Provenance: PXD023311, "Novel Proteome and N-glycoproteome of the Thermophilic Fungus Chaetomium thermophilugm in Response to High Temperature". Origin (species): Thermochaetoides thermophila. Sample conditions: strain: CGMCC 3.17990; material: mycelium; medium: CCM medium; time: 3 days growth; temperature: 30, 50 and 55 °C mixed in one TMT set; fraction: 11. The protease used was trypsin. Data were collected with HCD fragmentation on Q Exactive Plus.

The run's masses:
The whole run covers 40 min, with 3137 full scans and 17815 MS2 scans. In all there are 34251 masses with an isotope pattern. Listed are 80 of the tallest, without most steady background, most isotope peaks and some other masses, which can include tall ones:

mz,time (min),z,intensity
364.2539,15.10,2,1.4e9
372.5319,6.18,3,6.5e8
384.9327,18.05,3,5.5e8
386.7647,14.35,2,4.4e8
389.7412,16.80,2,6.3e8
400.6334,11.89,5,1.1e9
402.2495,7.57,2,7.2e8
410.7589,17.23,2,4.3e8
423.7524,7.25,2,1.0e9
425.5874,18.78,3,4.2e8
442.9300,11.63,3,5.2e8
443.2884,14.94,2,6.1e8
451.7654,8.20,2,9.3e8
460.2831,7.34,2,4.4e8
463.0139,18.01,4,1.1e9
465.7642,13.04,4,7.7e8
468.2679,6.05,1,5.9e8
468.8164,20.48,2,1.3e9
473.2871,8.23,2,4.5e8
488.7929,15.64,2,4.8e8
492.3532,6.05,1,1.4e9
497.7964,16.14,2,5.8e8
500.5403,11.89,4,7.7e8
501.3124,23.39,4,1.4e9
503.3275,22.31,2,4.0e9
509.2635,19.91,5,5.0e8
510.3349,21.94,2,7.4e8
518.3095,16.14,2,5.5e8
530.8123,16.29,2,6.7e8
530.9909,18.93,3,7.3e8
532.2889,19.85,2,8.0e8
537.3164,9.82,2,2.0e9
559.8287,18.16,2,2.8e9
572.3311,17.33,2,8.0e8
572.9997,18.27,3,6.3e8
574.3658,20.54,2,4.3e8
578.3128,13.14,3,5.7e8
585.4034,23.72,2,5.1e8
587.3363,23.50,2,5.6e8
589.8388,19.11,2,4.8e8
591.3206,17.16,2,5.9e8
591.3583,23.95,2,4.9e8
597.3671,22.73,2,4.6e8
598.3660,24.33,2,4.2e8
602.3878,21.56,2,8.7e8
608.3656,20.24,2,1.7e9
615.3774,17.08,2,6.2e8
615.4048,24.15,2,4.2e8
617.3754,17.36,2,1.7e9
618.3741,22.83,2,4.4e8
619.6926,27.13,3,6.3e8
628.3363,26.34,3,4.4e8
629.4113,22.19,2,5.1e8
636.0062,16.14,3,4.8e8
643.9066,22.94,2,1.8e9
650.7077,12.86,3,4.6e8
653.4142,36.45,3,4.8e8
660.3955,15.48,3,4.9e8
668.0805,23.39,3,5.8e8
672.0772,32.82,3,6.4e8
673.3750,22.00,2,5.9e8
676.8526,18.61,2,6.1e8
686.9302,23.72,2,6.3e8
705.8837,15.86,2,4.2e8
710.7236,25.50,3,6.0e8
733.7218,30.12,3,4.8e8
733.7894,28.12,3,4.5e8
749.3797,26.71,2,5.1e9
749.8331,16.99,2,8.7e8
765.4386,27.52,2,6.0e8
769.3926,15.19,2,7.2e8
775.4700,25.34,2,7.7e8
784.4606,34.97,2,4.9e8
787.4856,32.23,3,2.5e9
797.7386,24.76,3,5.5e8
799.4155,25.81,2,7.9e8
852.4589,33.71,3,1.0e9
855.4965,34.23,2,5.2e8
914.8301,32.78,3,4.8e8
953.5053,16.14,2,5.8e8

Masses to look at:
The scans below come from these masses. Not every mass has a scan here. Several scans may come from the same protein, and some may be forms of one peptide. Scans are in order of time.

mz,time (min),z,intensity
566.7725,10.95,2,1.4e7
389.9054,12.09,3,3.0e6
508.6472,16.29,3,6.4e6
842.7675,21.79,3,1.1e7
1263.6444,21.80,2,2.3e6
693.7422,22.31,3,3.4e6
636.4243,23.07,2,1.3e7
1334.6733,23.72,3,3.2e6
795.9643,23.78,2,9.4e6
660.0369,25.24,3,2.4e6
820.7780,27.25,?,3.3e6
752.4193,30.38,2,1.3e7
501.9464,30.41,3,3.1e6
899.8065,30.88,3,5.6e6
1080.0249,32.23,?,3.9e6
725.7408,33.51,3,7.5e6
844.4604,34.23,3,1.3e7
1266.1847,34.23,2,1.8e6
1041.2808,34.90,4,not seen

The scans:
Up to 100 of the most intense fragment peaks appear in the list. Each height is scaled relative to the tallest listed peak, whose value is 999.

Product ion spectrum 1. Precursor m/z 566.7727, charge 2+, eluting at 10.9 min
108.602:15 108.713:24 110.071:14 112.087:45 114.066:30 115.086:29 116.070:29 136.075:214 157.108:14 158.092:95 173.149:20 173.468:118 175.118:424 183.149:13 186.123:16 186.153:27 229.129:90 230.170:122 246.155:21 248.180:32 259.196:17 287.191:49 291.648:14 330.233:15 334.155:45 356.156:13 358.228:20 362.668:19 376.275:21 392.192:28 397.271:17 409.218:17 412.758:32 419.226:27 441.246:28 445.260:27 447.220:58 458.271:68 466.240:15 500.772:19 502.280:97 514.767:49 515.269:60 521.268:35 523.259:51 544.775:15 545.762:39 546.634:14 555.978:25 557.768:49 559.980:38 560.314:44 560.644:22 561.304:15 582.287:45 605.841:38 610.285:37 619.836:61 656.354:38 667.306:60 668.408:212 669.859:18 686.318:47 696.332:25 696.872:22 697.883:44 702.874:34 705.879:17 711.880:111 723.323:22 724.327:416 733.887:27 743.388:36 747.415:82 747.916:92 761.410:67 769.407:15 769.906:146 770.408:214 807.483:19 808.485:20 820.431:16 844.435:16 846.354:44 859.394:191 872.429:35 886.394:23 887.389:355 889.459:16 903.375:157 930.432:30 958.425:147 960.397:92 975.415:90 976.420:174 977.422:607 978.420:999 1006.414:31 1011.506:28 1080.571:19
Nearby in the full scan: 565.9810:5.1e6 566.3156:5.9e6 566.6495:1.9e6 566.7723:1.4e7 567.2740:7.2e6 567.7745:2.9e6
Proposed peptides:
  (+229.16)-GC(+57.02)YGGYAR	99%
Protein: 5'-nucleotidase-like protein (CTHT_0072030, G0SFT2, Chaetomium thermophilum)
Assigned peaks: 175.12 is y1+, 724.33 is b5+, 887.39 is b6+, 136.08 is Imm-Y, 859.39 is a6+, 958.43 is b7+, 230.17 is intact tag, 158.09 is y1-NH3+, 229.13 is y2-NH3+, 667.31 is b4+, 447.22 is b2+, 523.26 is y5+, 287.19 is b1+, 557.77 is precursor-H2O++, 686.32 is y6+, 582.29 is a3+, 112.09 is Imm-R-NH3, 846.35 is y7+, 610.29 is b3+, 930.43 is a7+, 392.19 is y3-NH3+, 419.23 is a2+, 696.33 is a5+, 246.16 is y2+, 409.22 is y3+, 259.20 is a1+, 466.24 is y4+, 157.11 is y1-H2O+
Looks chimeric with: (+229.16)-GASGPGSERPLPSVR, charge 3, m/z 565.98; its peaks: 358.23 is b2+, 445.26 is b3+, 458.27 is y4+, 502.28 is b4+, 656.35 is b6+, 668.41 is y6+, 743.39 is b7+, 872.43 is b8+

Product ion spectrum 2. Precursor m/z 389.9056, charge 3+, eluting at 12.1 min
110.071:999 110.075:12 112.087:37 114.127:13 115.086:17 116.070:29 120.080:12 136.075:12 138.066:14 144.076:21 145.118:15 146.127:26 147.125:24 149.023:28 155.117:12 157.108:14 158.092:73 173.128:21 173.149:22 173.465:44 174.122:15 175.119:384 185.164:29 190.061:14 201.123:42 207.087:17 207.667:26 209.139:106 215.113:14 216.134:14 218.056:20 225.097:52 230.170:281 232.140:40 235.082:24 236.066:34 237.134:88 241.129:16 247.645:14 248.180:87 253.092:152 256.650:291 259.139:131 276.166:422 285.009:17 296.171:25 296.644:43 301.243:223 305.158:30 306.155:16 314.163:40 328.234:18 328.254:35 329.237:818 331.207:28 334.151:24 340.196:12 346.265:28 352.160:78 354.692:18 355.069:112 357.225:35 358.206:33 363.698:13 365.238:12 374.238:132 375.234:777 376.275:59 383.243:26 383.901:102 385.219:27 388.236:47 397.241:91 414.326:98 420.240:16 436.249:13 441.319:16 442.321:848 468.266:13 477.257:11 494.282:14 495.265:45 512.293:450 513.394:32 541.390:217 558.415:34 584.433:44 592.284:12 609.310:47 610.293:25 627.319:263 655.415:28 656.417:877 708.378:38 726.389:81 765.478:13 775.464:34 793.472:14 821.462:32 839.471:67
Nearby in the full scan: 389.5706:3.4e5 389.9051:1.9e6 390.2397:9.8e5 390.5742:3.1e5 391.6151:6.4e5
Proposed peptides:
  (+229.16)-VIVDHVTR	99%
Protein: Beta-xylanase (CTHT_0039870, G0S8P5, Chaetomium thermophilum)
Assigned peaks: 110.07 is Imm-H, 656.42 is b4+, 442.32 is b2+, 329.24 is b1+, 375.23 is y3+, 512.29 is y4+, 276.17 is y2+, 175.12 is y1+, 256.65 is y4++, 230.17 is intact tag, 627.32 is y5+, 301.24 is a1+, 541.39 is b3+, 253.09 is internal-DH, 259.14 is y2-NH3+, 209.14 is internal-HV-CO, 383.90 is precursor-H2O+++, 414.33 is a2+, 397.24 is b5++, 237.13 is internal-HV, 726.39 is y6+, 352.16 is internal-VDH, 158.09 is y1-NH3+, 839.47 is y7+, 225.10 is internal-DH-CO, 388.24 is b5-H2O++, 609.31 is y5-H2O+, 495.27 is y4-NH3+, 201.12 is internal-VT, 314.16 is y5++, 708.38 is y6-H2O+, 112.09 is Imm-R-NH3, 357.23 is y3-H2O+, 775.46 is b5-H2O+, 358.21 is y3-NH3+, 513.39 is a3+, 821.46 is y7-H2O+, 305.16 is y5-H2O++, 610.29 is y5-NH3+, 173.13 is internal-VT-CO, 354.69 is y6-H2O++, 420.24 is y7++, 157.11 is y1-H2O+, 247.65 is y4-H2O++, 494.28 is y4-H2O+, 793.47 is b5+, 765.48 is a5+, 363.70 is y6++

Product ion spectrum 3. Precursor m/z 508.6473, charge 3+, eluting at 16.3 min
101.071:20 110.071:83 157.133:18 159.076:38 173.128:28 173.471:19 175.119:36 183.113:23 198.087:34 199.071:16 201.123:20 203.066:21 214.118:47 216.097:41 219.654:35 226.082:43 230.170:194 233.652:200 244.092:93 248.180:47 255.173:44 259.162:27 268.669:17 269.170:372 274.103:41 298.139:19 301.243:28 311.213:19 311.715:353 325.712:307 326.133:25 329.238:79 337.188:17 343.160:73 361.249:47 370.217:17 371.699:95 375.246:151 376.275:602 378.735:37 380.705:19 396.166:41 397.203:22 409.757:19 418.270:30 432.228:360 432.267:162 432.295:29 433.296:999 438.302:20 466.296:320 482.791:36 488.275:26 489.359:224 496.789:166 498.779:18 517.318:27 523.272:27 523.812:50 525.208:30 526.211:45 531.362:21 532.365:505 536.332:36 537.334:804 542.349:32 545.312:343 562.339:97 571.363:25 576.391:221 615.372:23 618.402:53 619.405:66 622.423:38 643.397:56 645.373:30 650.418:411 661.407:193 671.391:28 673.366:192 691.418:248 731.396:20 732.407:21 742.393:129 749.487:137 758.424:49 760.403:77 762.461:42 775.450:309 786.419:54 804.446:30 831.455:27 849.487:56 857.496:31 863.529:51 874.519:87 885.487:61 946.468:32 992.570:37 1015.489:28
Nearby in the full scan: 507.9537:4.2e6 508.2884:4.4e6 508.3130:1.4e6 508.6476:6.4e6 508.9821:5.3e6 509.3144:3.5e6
Proposed peptides:
  (+229.16)-VHAIVNEVGK(+229.16)	99%
Protein: AP-1 complex subunit mu-1-like protein (CTHT_0050570, G0SD26, Chaetomium thermophilum)
Assigned peaks: 433.30 is y2+, 537.33 is b3+, 376.28 is y1+, 532.37 is y3+, 650.42 is b4+, 269.17 is b3++, 466.30 is b2+, 775.45 is y5+, 325.71 is b4++, 233.65 is b2++, 230.17 is intact tag, 661.41 is y4+, 496.79 is b7++, 432.27 is b6++, 375.25 is b5++, 749.49 is b5+, 244.09 is internal-NE, 874.52 is y6+, 110.07 is Imm-H, 329.24 is b1+, 343.16 is internal-VNE, 643.40 is y4-H2O+, 863.53 is b6+, 758.42 is y5-NH3+, 214.12 is internal-VN, 226.08 is internal-NE-H2O, 216.10 is internal-NE-CO, 622.42 is a4+, 992.57 is b7+, 857.50 is y6-NH3+, 301.24 is a1+, 488.28 is b7-NH3++, 438.30 is a2+
Looks chimeric with: (+229.16)-SDIQSADSLK(+229.16), charge 3, m/z 507.95; its peaks: 432.23 is b2+, 489.36 is y2+, 545.31 is b3+, 576.39 is y3+, 673.37 is b4+, 691.42 is y4+, 760.40 is b5+, 849.49 is y6+, 946.47 is b7+

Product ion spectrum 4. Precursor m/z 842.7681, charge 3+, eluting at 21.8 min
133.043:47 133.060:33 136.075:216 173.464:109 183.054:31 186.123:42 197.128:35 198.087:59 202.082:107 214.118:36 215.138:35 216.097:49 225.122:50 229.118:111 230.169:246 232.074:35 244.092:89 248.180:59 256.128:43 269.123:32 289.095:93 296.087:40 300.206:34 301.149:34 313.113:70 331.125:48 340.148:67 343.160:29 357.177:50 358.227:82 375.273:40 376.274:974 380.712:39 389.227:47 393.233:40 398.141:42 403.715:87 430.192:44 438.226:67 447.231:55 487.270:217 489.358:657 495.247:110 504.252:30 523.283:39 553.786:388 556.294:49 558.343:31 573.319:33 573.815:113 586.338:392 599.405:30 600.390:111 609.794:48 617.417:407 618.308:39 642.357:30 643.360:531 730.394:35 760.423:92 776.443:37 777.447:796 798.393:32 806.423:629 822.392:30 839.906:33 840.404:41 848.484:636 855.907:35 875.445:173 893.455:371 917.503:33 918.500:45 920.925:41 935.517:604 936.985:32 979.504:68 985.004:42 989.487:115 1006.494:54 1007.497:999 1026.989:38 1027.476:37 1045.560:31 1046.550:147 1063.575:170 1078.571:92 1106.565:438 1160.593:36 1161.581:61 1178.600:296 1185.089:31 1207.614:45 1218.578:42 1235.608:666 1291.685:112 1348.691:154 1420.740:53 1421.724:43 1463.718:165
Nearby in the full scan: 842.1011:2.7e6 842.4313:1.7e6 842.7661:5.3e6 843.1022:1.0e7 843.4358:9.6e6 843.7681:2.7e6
Proposed peptides:
  (+229.16)-QEVGYSNVELDQSAC(+57.02)QLK(+229.16)	99%
Protein: 5'-nucleotidase-like protein (CTHT_0072030, G0SFT2, Chaetomium thermophilum)
Assigned peaks: 1007.50 is b7+, 376.27 is y1+, 777.45 is y4+, 1235.61 is b9+, 489.36 is y2+, 848.48 is y5+, 806.42 is b5+, 935.52 is y6+, 643.36 is b4+, 1106.57 is b8+, 617.42 is y3+, 586.34 is b3+, 893.46 is b6+, 1178.60 is y8+, 230.17 is intact tag, 487.27 is b2+, 136.08 is Imm-Y, 875.45 is b6-H2O+, 1063.58 is y7+, 1463.72 is b11+, 1348.69 is b10+, 1046.55 is y7-NH3+, 989.49 is b7-H2O+, 1291.69 is y9+, 229.12 is internal-EV, 600.39 is y3-NH3+, 202.08 is internal-SN, 289.10 is internal-C(+57.02)Q, 1078.57 is a8+, 760.42 is y4-NH3+, 244.09 is internal-DQ, 358.23 is b1+, 313.11 is internal-DQS-H2O, 979.50 is a7+, 1161.58 is y8-NH3+, 198.09 is internal-QS-H2O, 357.18 is internal-LDQ, 216.10 is internal-QS, 331.13 is internal-DQS, 133.04 is Imm-C(cam), 389.23 is y4++, 1207.61 is a9+, 430.19 is internal-SNVE, 1218.58 is b9-NH3+, 186.12 is internal-NV-CO, 523.28 is y7-H2O++, 380.71 is y4-NH3++, 1160.59 is y8-H2O+, 214.12 is internal-NV, 232.07 is internal-AC(+57.02), 301.15 is internal-SNV, 917.50 is y6-H2O+, 1045.56 is y7-H2O+, 558.34 is a3+, 599.41 is y3-H2O+, 343.16 is internal-NVE

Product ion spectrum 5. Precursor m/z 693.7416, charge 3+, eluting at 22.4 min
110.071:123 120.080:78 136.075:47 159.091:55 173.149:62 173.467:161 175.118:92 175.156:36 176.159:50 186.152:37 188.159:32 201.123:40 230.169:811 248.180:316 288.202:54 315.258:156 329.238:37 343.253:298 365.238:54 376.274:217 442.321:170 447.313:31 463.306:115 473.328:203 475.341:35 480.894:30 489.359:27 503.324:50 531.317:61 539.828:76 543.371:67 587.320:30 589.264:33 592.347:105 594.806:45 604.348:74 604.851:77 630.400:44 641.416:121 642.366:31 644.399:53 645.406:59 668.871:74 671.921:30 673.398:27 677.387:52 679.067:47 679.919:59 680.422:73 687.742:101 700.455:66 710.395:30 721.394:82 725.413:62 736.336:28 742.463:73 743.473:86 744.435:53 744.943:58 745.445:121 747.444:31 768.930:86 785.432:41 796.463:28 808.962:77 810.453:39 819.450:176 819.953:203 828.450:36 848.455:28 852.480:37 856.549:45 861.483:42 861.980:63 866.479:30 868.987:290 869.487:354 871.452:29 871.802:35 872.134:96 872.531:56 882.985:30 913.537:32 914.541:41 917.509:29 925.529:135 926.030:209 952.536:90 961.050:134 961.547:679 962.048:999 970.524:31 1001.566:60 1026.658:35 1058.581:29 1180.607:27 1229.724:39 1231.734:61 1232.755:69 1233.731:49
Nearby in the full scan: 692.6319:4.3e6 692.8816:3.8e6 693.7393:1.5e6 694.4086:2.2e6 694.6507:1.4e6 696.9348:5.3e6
Proposed peptides:
  (+229.16)-IVTSIEQ(+0.98)K(+229.16)EESK(+229.16)	99%
Protein: Putative 14-3-3 protein (CTHT_0054410, G0SBQ5, Chaetomium thermophilum)
Assigned peaks: 230.17 is intact tag, 869.49 is y11++ 13C, 343.25 is b1+, 868.99 is y11++, 376.27 is y1+, 819.95 is y10++ 13C, 819.45 is y10++, 442.32 is b2+, 315.26 is a1+, 463.31 is y2+, 592.35 is y3+, 687.74 is precursor-H2O+++, 768.93 is y9++, 743.47 is b5+, 721.39 is y4+, 808.96 is b10++, 604.85 is y6++ 13C, 539.83 is y5++, 604.35 is y6++, 668.87 is y7++, 680.42 is b8++ 13C, 543.37 is b3+, 725.41 is y8++, 531.32 is y5-NH3++, 1001.57 is b7+, 679.92 is b8++, 744.94 is b9++ 13C, 872.53 is b6+, 744.44 is b9++, 630.40 is b4+, 810.45 is y10-H2O++, 852.48 is b11++

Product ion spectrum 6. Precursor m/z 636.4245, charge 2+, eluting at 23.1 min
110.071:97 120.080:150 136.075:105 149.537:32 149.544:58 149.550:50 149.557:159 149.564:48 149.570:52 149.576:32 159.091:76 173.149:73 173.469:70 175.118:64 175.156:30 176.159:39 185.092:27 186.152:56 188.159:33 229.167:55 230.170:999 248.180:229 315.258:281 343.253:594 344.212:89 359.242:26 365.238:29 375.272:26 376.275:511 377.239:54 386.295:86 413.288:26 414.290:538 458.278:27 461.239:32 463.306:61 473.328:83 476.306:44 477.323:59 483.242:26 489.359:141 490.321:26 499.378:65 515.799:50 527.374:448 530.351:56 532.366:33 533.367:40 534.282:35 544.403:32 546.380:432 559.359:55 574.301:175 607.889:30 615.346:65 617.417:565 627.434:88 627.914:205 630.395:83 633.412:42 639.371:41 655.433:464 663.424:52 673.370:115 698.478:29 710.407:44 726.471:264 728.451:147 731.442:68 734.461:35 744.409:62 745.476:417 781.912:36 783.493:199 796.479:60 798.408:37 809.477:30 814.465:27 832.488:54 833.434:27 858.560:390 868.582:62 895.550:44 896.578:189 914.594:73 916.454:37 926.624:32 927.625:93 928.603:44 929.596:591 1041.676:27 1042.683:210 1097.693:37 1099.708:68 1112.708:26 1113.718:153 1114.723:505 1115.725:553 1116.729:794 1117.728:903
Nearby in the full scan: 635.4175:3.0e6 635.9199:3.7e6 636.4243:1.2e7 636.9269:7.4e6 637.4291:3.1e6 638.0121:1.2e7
Proposed peptides:
  (+229.16)-LALQAGLK(+229.16)	99%
Protein: Beta-xylanase (CTHT_0039870, G0S8P5, Chaetomium thermophilum)
Assigned peaks: 230.17 is intact tag, 343.25 is b1+, 929.60 is y7+, 617.42 is y4+, 414.29 is b2+, 376.28 is y1+, 655.43 is b4+, 527.37 is b3+, 546.38 is y3+, 745.48 is y5+, 858.56 is y6+, 315.26 is a1+, 726.47 is b5+, 627.91 is precursor-NH3++, 783.49 is b6+, 896.58 is b7+, 728.45 is y5-NH3+, 489.36 is y2+, 627.43 is a4+, 386.30 is a2+, 499.38 is a3+, 868.58 is a7+, 698.48 is a5+

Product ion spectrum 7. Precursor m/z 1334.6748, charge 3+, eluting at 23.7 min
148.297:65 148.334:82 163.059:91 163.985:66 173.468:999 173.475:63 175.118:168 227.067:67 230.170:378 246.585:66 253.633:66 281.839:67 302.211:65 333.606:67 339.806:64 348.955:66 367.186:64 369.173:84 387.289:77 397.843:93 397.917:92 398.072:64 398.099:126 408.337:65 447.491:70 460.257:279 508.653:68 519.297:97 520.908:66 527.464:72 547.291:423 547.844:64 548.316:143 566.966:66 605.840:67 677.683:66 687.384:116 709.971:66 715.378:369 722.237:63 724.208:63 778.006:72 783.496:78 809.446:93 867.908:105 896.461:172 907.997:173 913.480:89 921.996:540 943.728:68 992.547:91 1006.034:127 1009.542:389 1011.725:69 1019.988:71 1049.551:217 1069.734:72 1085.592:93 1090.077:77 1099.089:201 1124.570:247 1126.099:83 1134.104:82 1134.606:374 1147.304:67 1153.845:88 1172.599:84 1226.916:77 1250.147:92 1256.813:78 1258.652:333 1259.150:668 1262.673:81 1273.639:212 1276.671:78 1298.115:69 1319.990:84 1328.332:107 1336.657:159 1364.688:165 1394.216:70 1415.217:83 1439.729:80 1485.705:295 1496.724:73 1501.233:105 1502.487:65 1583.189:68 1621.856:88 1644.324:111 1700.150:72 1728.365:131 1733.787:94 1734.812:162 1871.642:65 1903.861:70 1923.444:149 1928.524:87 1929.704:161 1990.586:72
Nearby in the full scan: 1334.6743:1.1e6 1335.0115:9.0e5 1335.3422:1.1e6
Proposed peptides:
  (+229.16)-TESPAPTSTATPDK(+229.16)PASVAPGENPDDISFNPYIR at M+1	99%
Protein: YAG7-like dimerisation domain-containing protein (CTHT_0006480, G0RYF2, Chaetomium thermophilum)
Assigned peaks: 1259.15 is y21++ 13C, 922.00 is b14++, 547.29 is b3+, 1009.54 is y8+, 230.17 is intact tag, 1134.61 is b19++, 715.38 is b5+, 1258.65 is y21++, 1485.71 is b13+, 460.26 is b2+, 1124.57 is y9+, 1049.55 is b17++, 1273.64 is b11+, 1099.09 is b18++, 896.46 is y7+, 175.12 is y1+, 1364.69 is y23++, 1336.66 is y11+, 548.32 is y4+, 1006.03 is b16++, 687.38 is a5+, 1328.33 is precursor-H2O+++, 1501.23 is y26++, 519.30 is a3+, 1733.79 is y15+, 1250.15 is y21-NH3++, 913.48 is b7+, 1172.60 is b10+, 1415.22 is y24++, 1126.10 is b19-NH3++, 1090.08 is b18-H2O++, 1496.72 is b26++

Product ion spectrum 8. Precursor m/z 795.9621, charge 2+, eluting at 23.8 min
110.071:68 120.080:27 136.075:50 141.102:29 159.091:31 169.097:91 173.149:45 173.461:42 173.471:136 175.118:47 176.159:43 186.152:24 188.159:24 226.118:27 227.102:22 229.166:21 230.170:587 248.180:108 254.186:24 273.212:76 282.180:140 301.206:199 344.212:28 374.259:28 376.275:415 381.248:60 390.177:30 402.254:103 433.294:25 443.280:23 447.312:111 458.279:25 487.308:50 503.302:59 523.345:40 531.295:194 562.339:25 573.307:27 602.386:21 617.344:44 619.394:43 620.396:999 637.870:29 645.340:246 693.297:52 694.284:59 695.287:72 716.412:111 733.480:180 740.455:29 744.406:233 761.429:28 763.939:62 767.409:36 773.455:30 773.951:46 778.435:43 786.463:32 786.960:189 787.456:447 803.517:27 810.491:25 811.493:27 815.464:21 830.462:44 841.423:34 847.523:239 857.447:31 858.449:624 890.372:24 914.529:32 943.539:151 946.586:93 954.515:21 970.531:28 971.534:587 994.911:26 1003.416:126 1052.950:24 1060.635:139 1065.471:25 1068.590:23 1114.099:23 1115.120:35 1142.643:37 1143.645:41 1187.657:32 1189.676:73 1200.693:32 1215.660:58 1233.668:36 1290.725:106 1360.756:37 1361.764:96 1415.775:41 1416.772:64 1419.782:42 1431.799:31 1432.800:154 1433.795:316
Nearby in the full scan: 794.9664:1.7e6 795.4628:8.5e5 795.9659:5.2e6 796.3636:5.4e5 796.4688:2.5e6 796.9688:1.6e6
Proposed peptides:
  (+229.16)-ATENVNLPFK(+229.16)	99%
Protein: AP-1 complex subunit mu-1-like protein (CTHT_0050570, G0SD26, Chaetomium thermophilum)
Assigned peaks: 620.40 is y3+, 858.45 is b6+, 230.17 is intact tag, 971.53 is b7+, 787.46 is precursor-NH3++, 376.28 is y1+, 645.34 is b4+, 847.52 is y5+, 744.41 is b5+, 301.21 is b1+, 531.30 is b3+, 786.96 is precursor-H2O++, 733.48 is y4+, 943.54 is a7+, 1060.64 is y7+, 716.41 is a5+, 1290.73 is y9+, 402.25 is b2+, 946.59 is y6+, 273.21 is a1+, 1189.68 is y8+, 503.30 is a3+, 1215.66 is b9+, 617.34 is a4+, 523.35 is y2+, 841.42 is b6-NH3+, 1187.66 is a9+, 374.26 is a2+, 120.08 is Imm-F, 1068.59 is b8+, 954.52 is b7-NH3+, 602.39 is y3-H2O+

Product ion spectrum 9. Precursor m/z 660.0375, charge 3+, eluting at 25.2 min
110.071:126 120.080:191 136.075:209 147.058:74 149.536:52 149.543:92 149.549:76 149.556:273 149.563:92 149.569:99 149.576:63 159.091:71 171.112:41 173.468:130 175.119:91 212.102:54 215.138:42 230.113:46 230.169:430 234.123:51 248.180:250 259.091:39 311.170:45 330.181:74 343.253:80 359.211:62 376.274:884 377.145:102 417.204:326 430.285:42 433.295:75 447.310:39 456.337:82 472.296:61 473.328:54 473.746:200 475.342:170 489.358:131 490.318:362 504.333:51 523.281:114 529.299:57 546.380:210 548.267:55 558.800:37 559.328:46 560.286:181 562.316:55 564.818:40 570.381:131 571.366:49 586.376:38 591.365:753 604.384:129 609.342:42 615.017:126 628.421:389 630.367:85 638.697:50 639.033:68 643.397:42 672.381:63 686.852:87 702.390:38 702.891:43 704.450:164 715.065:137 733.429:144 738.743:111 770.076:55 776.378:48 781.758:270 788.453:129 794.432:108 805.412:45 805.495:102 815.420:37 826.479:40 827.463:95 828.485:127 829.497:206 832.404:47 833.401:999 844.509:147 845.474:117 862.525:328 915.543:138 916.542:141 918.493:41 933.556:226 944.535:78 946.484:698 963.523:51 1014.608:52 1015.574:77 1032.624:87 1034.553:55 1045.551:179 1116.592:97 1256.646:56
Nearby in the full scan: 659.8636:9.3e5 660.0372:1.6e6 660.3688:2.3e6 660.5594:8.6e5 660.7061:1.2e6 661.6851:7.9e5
Proposed peptides: unknown

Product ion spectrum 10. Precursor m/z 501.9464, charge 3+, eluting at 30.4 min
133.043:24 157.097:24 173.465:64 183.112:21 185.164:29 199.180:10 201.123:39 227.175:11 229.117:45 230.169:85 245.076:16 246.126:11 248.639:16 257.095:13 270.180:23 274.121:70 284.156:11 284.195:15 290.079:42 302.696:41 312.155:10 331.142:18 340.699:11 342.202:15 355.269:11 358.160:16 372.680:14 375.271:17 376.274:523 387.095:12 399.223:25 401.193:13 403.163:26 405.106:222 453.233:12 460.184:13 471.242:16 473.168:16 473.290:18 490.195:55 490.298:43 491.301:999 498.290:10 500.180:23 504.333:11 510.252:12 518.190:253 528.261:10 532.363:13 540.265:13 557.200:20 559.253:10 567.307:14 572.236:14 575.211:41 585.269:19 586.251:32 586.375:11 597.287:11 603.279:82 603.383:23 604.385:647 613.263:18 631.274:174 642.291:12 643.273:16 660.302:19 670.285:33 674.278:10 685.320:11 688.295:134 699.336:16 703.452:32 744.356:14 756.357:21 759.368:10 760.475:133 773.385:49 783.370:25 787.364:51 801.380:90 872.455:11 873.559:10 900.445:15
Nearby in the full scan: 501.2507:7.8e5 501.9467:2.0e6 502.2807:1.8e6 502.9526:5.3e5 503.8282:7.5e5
Proposed peptides:
  IC(+57.02)EDILGVLDK(+229.16)	99%
Protein: Putative 14-3-3 protein (CTHT_0054410, G0SBQ5, Chaetomium thermophilum)
Assigned peaks: 491.30 is y2+, 604.39 is y3+, 376.27 is y1+, 518.19 is b4+, 405.11 is internal-C(+57.02)ED, 631.27 is b5+, 760.48 is y5+, 801.38 is b7+, 230.17 is intact tag, 603.28 is a5+, 274.12 is b2+, 490.20 is a4+, 773.39 is a7+, 229.12 is internal-DI, 290.08 is internal-C(+57.02)E, 302.70 is y3++, 201.12 is internal-DI-CO, 703.45 is y4+, 403.16 is b3+, 783.37 is b7-H2O+, 399.22 is internal-DILG, 133.04 is Imm-C(cam), 157.10 is internal-GV, 270.18 is internal-LGV, 500.18 is b4-H2O+, 613.26 is b5-H2O+, 473.29 is y2-H2O+, 358.16 is internal-EDI, 245.08 is internal-ED, 471.24 is internal-EDIL, 342.20 is internal-DIL, 284.20 is internal-ILG, 900.45 is b8+, 744.36 is b6+, 387.10 is internal-C(+57.02)ED-H2O, 586.38 is y3-H2O+, 227.18 is internal-IL, 872.46 is a8+, 246.13 is a2+, 873.56 is y6+, 199.18 is internal-IL-CO

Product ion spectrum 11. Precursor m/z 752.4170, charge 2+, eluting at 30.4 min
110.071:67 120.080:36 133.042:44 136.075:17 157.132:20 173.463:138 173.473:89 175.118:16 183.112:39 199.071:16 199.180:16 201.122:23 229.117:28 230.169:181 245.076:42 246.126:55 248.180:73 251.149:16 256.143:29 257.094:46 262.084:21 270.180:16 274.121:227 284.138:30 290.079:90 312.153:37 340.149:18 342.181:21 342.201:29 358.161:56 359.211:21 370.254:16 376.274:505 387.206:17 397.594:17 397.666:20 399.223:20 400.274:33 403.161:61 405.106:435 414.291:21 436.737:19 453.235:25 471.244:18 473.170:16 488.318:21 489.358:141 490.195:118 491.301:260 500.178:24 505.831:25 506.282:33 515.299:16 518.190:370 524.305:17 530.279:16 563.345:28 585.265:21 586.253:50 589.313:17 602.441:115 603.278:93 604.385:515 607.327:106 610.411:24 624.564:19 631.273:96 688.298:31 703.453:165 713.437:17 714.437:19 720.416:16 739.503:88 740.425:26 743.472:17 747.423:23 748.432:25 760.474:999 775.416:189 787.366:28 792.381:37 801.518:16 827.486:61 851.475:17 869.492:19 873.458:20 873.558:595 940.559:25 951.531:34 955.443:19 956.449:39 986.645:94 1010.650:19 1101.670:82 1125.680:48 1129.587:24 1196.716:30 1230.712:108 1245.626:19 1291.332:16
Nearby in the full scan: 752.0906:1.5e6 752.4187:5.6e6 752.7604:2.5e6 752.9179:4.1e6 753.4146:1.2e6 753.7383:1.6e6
Same neutral mass as scan 10, at another charge and at about the same time. Recurring here: that scan's b4+, b5+, y1+, y2+, y3+, y4+, y5+ and y6+.
Proposed peptides:
  IC(+57.02)EDILGVLDK(+229.16)	99%
Protein: Putative 14-3-3 protein (CTHT_0054410, G0SBQ5, Chaetomium thermophilum)
Assigned peaks: 760.47 is y5+, 873.56 is y6+, 604.39 is y3+, 376.27 is y1+, 405.11 is internal-C(+57.02)ED, 518.19 is b4+, 491.30 is y2+, 274.12 is b2+, 230.17 is intact tag, 703.45 is y4+, 490.20 is a4+, 1230.71 is y9+, 631.27 is b5+, 986.65 is y7+, 603.28 is a5+, 290.08 is internal-C(+57.02)E, 1101.67 is y8+, 403.16 is b3+, 358.16 is internal-EDI, 246.13 is a2+, 133.04 is Imm-C(cam), 245.08 is internal-ED, 342.20 is internal-DIL, 229.12 is internal-DI, 500.18 is b4-H2O+, 201.12 is internal-DI-CO, 262.08 is internal-C(+57.02)E-CO, 399.22 is internal-DILG, 471.24 is internal-EDIL, 340.15 is internal-EDI-H2O, 270.18 is internal-LGV

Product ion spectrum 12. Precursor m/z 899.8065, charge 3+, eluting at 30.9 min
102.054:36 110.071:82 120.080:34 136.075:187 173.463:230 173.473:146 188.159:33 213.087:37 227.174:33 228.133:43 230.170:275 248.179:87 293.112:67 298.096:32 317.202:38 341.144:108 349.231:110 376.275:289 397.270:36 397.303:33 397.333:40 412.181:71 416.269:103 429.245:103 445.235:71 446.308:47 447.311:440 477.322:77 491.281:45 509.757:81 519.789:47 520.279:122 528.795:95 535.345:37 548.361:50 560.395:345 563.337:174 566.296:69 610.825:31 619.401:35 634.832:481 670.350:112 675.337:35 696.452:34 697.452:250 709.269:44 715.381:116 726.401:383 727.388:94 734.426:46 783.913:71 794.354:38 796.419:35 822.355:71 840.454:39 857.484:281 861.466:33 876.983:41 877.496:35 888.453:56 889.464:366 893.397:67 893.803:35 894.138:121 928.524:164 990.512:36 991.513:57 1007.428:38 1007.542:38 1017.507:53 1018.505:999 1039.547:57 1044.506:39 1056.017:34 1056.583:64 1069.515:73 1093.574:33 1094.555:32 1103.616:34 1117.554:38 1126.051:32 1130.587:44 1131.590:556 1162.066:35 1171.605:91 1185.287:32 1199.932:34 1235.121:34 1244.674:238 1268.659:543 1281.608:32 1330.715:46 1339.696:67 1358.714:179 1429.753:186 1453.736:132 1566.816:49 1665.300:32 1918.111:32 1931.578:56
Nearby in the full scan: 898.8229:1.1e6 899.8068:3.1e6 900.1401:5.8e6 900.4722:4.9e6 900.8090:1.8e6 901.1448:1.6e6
Proposed peptides:
  (+229.16)-SVFYYEILNAPDQAC(+57.02)HLAK(+229.16)	99%
Protein: Putative 14-3-3 protein (CTHT_0054410, G0SBQ5, Chaetomium thermophilum)
Assigned peaks: 1018.51 is b6+, 1131.59 is b7+, 1268.66 is y9+, 634.83 is y9++, 447.31 is y2+, 726.40 is b4+, 889.46 is b5+, 560.40 is y3+, 376.28 is y1+, 857.48 is y5+, 230.17 is intact tag, 697.45 is y4+, 1244.67 is b8+, 136.08 is Imm-Y, 1429.75 is b10+, 1358.71 is b9+, 563.34 is b3+, 928.52 is y6+, 1453.74 is y11+, 520.28 is y7-NH3++, 894.14 is precursor-NH3+++, 670.35 is y10++, 349.23 is y4++, 341.14 is internal-PDQ, 416.27 is b2+, 429.25 is y5++, 528.80 is y7++, 1171.61 is y8+, 110.07 is Imm-H, 1069.52 is b16++, 412.18 is internal-APDQ, 783.91 is y12++, 293.11 is internal-YE, 1339.70 is y10+, 1056.58 is y7+, 1039.55 is y7-NH3+, 1566.82 is y12+, 1330.72 is a9+, 709.27 is internal-PDQAC(+57.02)H, 228.13 is internal-LN, 840.45 is y13++, 317.20 is b1+, 535.35 is a3+, 213.09 is internal-PD, 102.05 is Imm-E, 990.51 is a6+, 893.80 is precursor-H2O+++, 120.08 is Imm-F, 861.47 is a5+, 227.17 is internal-IL, 1126.05 is b17++, 298.10 is internal-C(+57.02)H

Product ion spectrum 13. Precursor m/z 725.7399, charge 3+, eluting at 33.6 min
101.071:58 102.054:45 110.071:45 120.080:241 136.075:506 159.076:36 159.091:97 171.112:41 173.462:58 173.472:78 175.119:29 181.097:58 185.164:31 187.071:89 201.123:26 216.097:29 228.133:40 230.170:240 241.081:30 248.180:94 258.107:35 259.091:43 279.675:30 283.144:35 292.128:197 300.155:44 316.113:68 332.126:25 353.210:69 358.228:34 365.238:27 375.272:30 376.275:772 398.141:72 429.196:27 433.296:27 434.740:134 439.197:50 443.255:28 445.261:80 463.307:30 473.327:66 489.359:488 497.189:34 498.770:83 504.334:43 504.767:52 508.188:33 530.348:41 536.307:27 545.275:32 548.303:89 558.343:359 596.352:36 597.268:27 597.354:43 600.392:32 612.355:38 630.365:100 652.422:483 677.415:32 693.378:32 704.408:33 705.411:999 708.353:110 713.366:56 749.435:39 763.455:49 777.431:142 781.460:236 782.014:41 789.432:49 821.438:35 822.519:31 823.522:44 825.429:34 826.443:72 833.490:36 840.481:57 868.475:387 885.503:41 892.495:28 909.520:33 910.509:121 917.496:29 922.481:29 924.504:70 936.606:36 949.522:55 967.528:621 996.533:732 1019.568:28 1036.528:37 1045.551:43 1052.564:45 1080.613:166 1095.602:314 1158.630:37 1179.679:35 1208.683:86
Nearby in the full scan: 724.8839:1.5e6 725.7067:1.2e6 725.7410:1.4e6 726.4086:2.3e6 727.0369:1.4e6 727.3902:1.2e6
Proposed peptides:
  (+229.16)-QSIFYQVLGEEYIK(+229.16)	99%
Protein: Beta-xylanase (CTHT_0039870, G0S8P5, Chaetomium thermophilum)
Assigned peaks: 705.41 is b4+, 376.28 is y1+, 996.53 is b6+, 967.53 is y6+, 136.08 is Imm-Y, 489.36 is y2+, 652.42 is y3+, 868.48 is b5+, 558.34 is b3+, 1095.60 is b7+, 120.08 is Imm-F, 230.17 is intact tag, 781.46 is y4+, 292.13 is internal-YQ, 1080.61 is y7+, 910.51 is y5+, 187.07 is internal-GE, 1208.68 is b8+, 445.26 is b2+, 316.11 is internal-GEE, 101.07 is Imm-Q, 840.48 is a5+, 949.52 is y6-H2O+, 439.20 is internal-FYQ, 763.46 is y4-H2O+, 102.05 is Imm-E, 300.16 is internal-LGE, 259.09 is internal-EE, 171.11 is internal-LG, 530.35 is a3+, 228.13 is internal-QV, 159.08 is internal-GE-CO, 1179.68 is y8+, 358.23 is b1+, 677.42 is a4+, 241.08 is internal-EE-H2O, 892.50 is y5-H2O+, 429.20 is internal-LGEE, 201.12 is internal-SI
Looks chimeric with: (+229.16)-EFSPVQQIWETVQK(+229.16), charge 3, m/z 726.40; its peaks: 504.33 is y2+, 789.43 is b5+, 833.49 is y5+, 917.50 is b6+, 1019.57 is y6+, 1045.55 is b7+, 1158.63 is b8+

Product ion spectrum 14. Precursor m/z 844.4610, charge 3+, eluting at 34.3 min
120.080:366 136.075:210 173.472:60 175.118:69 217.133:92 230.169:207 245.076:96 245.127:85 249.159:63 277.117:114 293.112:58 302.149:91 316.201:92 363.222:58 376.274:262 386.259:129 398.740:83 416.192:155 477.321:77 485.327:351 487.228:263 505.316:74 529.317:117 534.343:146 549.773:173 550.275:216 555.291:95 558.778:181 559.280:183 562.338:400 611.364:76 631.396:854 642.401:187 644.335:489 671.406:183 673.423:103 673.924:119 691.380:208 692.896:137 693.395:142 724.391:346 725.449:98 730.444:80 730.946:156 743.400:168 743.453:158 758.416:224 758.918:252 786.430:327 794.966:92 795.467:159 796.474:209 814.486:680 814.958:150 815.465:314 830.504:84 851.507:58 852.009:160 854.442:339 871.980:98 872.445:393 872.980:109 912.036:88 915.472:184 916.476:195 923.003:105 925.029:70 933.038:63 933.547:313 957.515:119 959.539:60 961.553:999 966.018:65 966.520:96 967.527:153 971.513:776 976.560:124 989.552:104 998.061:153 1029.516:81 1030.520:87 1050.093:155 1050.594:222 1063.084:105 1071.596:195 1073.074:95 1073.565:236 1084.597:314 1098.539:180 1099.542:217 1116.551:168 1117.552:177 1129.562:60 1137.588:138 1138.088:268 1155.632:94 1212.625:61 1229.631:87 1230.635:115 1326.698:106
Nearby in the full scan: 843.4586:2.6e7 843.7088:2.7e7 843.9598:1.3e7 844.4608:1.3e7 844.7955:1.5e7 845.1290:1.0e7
Proposed peptides:
  (+229.16)-GEILTAFPFGNAIVEVPVSGER	99%
Protein: 5'-nucleotidase-like protein (CTHT_0072030, G0SFT2, Chaetomium thermophilum)
Assigned peaks: 961.55 is b7+, 971.51 is y9+, 814.49 is b6+, 644.34 is y6+, 872.45 is y8+, 120.08 is Imm-F, 854.44 is y8-H2O+, 1084.60 is y10+, 487.23 is internal-PFGNA, 796.47 is b6-H2O+, 230.17 is intact tag, 642.40 is b4+, 743.40 is y7+, 743.45 is b5+, 416.19 is internal-PFGN, 529.32 is b3+, 1326.70 is y13+, 1155.63 is y11+, 302.15 is internal-PFG, 175.12 is y1+

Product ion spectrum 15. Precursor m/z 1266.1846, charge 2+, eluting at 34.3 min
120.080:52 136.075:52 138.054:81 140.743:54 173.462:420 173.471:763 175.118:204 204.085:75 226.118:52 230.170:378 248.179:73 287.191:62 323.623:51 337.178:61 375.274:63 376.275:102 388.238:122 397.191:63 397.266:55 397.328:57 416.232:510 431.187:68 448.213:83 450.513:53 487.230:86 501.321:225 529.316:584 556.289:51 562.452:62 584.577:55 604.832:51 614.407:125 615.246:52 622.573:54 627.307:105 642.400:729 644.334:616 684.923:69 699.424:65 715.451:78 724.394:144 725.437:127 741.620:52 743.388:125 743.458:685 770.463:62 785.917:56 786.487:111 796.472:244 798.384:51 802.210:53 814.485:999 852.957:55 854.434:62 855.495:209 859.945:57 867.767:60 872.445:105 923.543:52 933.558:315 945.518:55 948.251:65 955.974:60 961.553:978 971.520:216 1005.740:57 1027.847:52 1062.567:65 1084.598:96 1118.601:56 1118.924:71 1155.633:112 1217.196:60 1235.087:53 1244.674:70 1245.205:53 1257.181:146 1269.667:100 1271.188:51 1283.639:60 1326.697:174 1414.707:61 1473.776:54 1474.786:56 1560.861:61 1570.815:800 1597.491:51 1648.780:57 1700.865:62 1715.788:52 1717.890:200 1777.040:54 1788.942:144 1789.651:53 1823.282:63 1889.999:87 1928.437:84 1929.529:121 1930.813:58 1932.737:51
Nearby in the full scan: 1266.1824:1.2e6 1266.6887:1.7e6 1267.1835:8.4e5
Same neutral mass as scan 14, in a different charge state and at about the same time. Shared peaks include scan 14's b7+, y1+, y6+, y8+, y9+, y10+, y11+ and y13+.
Proposed peptides:
  (+229.16)-GEILTAFPFGNAIVEVPVSGER	99%
Protein: 5'-nucleotidase-like protein (CTHT_0072030, G0SFT2, Chaetomium thermophilum)
Assigned peaks: 814.49 is b6+, 961.55 is b7+, 1570.82 is y15+, 642.40 is b4+, 644.33 is y6+, 529.32 is b3+, 416.23 is b2+, 230.17 is intact tag, 933.56 is a7+, 796.47 is b6-H2O+, 501.32 is a3+, 971.52 is y9+, 175.12 is y1+, 1717.89 is y16+, 1326.70 is y13+, 1257.18 is precursor-H2O++, 725.44 is b5-H2O+, 614.41 is a4+, 388.24 is a2+, 1155.63 is y11+, 786.49 is a6+, 872.45 is y8+, 627.31 is y6-NH3+, 1269.67 is y12+, 1084.60 is y10+, 487.23 is internal-PFGNA, 448.21 is y4+, 1244.67 is b10-H2O+, 431.19 is y4-NH3+, 1700.87 is y16-NH3+, 854.43 is y8-H2O+, 287.19 is b1+, 1560.86 is b13+, 1474.79 is y14+ 13C, 785.92 is y15++, 1473.78 is y14+, 120.08 is Imm-F

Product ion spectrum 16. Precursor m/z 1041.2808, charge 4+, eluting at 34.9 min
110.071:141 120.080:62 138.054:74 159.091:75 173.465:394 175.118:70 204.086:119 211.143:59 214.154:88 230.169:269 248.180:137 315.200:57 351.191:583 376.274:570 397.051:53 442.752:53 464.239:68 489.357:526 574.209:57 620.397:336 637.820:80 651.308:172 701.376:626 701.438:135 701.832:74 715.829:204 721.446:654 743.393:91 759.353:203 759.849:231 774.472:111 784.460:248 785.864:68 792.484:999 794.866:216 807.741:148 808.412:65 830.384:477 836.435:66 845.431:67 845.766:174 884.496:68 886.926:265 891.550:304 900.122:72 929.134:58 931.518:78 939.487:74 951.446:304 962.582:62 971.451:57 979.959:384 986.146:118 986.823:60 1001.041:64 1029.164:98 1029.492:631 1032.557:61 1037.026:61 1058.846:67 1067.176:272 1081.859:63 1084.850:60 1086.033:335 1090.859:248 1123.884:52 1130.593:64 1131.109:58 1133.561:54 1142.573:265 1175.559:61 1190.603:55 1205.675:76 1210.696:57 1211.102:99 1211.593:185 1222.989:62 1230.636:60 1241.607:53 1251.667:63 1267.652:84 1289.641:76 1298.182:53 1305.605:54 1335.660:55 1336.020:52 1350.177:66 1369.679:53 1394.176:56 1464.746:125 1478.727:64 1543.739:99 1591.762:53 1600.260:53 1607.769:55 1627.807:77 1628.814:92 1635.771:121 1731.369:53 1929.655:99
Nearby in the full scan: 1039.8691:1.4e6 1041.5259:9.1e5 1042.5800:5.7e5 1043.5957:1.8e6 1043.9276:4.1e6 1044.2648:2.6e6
Proposed peptides:
  (+229.16)-RAEDPEGTSEESAALEGVLLHIYSGDENAVATMLK(+229.16) at M+1	99%
Protein: YAG7-like dimerisation domain-containing protein (CTHT_0006480, G0RYF2, Chaetomium thermophilum)
Assigned peaks: 792.48 is y5+, 721.45 is y4+, 1029.49 is b18++, 701.38 is b4+, 351.19 is b4++, 376.27 is y1+, 489.36 is y2+, 830.38 is b14++, 979.96 is b17++, 620.40 is y3+, 1086.03 is b19++, 891.55 is y6+, 951.45 is b16++, 1067.18 is b28+++, 230.17 is intact tag, 1142.57 is b20++, 886.93 is b15++, 1090.86 is b29+++, 759.85 is b12++ 13C, 794.87 is b13++, 715.83 is b11++, 759.35 is b12++, 845.77 is b22+++ 13C, 651.31 is b10++, 807.74 is b21+++, 110.07 is Imm-H, 1464.75 is y12+, 1635.77 is b29++, 986.15 is b26+++, 774.47 is y5-H2O+, 1211.10 is b21++, 1029.16 is b27+++, 1628.81 is y13+ 13C, 1267.65 is b22++, 1627.81 is y13+, 1205.68 is y9+, 939.49 is y15++, 785.86 is b13-H2O++, 464.24 is b6++, 845.43 is b22+++, 1478.73 is b26++, 1251.67 is y21++, 962.58 is y7+, 971.45 is b17-NH3++, 1133.56 is b20-H2O++, 1591.76 is b28-NH3++, 1600.26 is b28++, 1123.88 is b30+++

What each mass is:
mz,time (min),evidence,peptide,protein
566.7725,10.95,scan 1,(+229.16)-GC(+57.02)YGGYAR,5'-nucleotidase-like protein (G0SFT2)
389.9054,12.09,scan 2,(+229.16)-VIVDHVTR,Beta-xylanase (G0S8P5)
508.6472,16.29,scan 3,(+229.16)-VHAIVNEVGK(+229.16),AP-1 complex subunit mu-1-like protein (G0SD26)
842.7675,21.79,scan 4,(+229.16)-QEVGYSNVELDQSAC(+57.02)QLK(+229.16),5'-nucleotidase-like protein (G0SFT2)
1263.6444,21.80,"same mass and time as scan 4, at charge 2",(+229.16)-QEVGYSNVELDQSAC(+57.02)QLK(+229.16),5'-nucleotidase-like protein (G0SFT2)
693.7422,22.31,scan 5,(+229.16)-IVTSIEQ(+0.98)K(+229.16)EESK(+229.16),Putative 14-3-3 protein (G0SBQ5)
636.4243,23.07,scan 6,(+229.16)-LALQAGLK(+229.16),Beta-xylanase (G0S8P5)
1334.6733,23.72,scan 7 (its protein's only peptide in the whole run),(+229.16)-TESPAPTSTATPDK(+229.16)PASVAPGENPDDISFNPYIR at M+1,YAG7-like dimerisation domain-containing protein (G0RYF2) (rests on one peptide)
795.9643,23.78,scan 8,(+229.16)-ATENVNLPFK(+229.16),AP-1 complex subunit mu-1-like protein (G0SD26)
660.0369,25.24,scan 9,unknown,-
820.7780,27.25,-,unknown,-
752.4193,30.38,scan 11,IC(+57.02)EDILGVLDK(+229.16),Putative 14-3-3 protein (G0SBQ5)
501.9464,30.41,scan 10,IC(+57.02)EDILGVLDK(+229.16),Putative 14-3-3 protein (G0SBQ5)
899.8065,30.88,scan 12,(+229.16)-SVFYYEILNAPDQAC(+57.02)HLAK(+229.16),Putative 14-3-3 protein (G0SBQ5)
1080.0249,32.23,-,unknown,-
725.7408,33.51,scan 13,(+229.16)-QSIFYQVLGEEYIK(+229.16),Beta-xylanase (G0S8P5)
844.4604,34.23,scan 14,(+229.16)-GEILTAFPFGNAIVEVPVSGER,5'-nucleotidase-like protein (G0SFT2)
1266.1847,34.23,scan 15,(+229.16)-GEILTAFPFGNAIVEVPVSGER,5'-nucleotidase-like protein (G0SFT2)
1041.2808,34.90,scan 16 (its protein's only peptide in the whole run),(+229.16)-RAEDPEGTSEESAALEGVLLHIYSGDENAVATMLK(+229.16) at M+1,YAG7-like dimerisation domain-containing protein (G0RYF2) (rests on one peptide)

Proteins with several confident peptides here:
- Scans 1, 4, 14 and 15: 3 peptides of 5'-nucleotidase-like protein (CTHT_0072030, G0SFT2, Chaetomium thermophilum). These scans cover residues 73-80, 344-361 and 409-430 of its 569 residues.
- Scans 2, 6 and 13: 3 peptides of Beta-xylanase (CTHT_0039870, G0S8P5, Chaetomium thermophilum). These scans cover residues 33-40, 142-149 and 176-189 of its 369 residues.
- Scans 3 and 8: 2 peptides of AP-1 complex subunit mu-1-like protein (CTHT_0050570, G0SD26, Chaetomium thermophilum). These scans cover residues 711-730 of its 836 residues.
- Scans 5, 10, 11 and 12: 3 peptides of Putative 14-3-3 protein (CTHT_0054410, G0SBQ5, Chaetomium thermophilum). These scans cover residues 40-51, 74-84 and 156-174 of its 240 residues.
- Scans 7 and 16: 2 peptides of YAG7-like dimerisation domain-containing protein (CTHT_0006480, G0RYF2, Chaetomium thermophilum). These scans cover residues 29-62 and 193-227 of its 466 residues.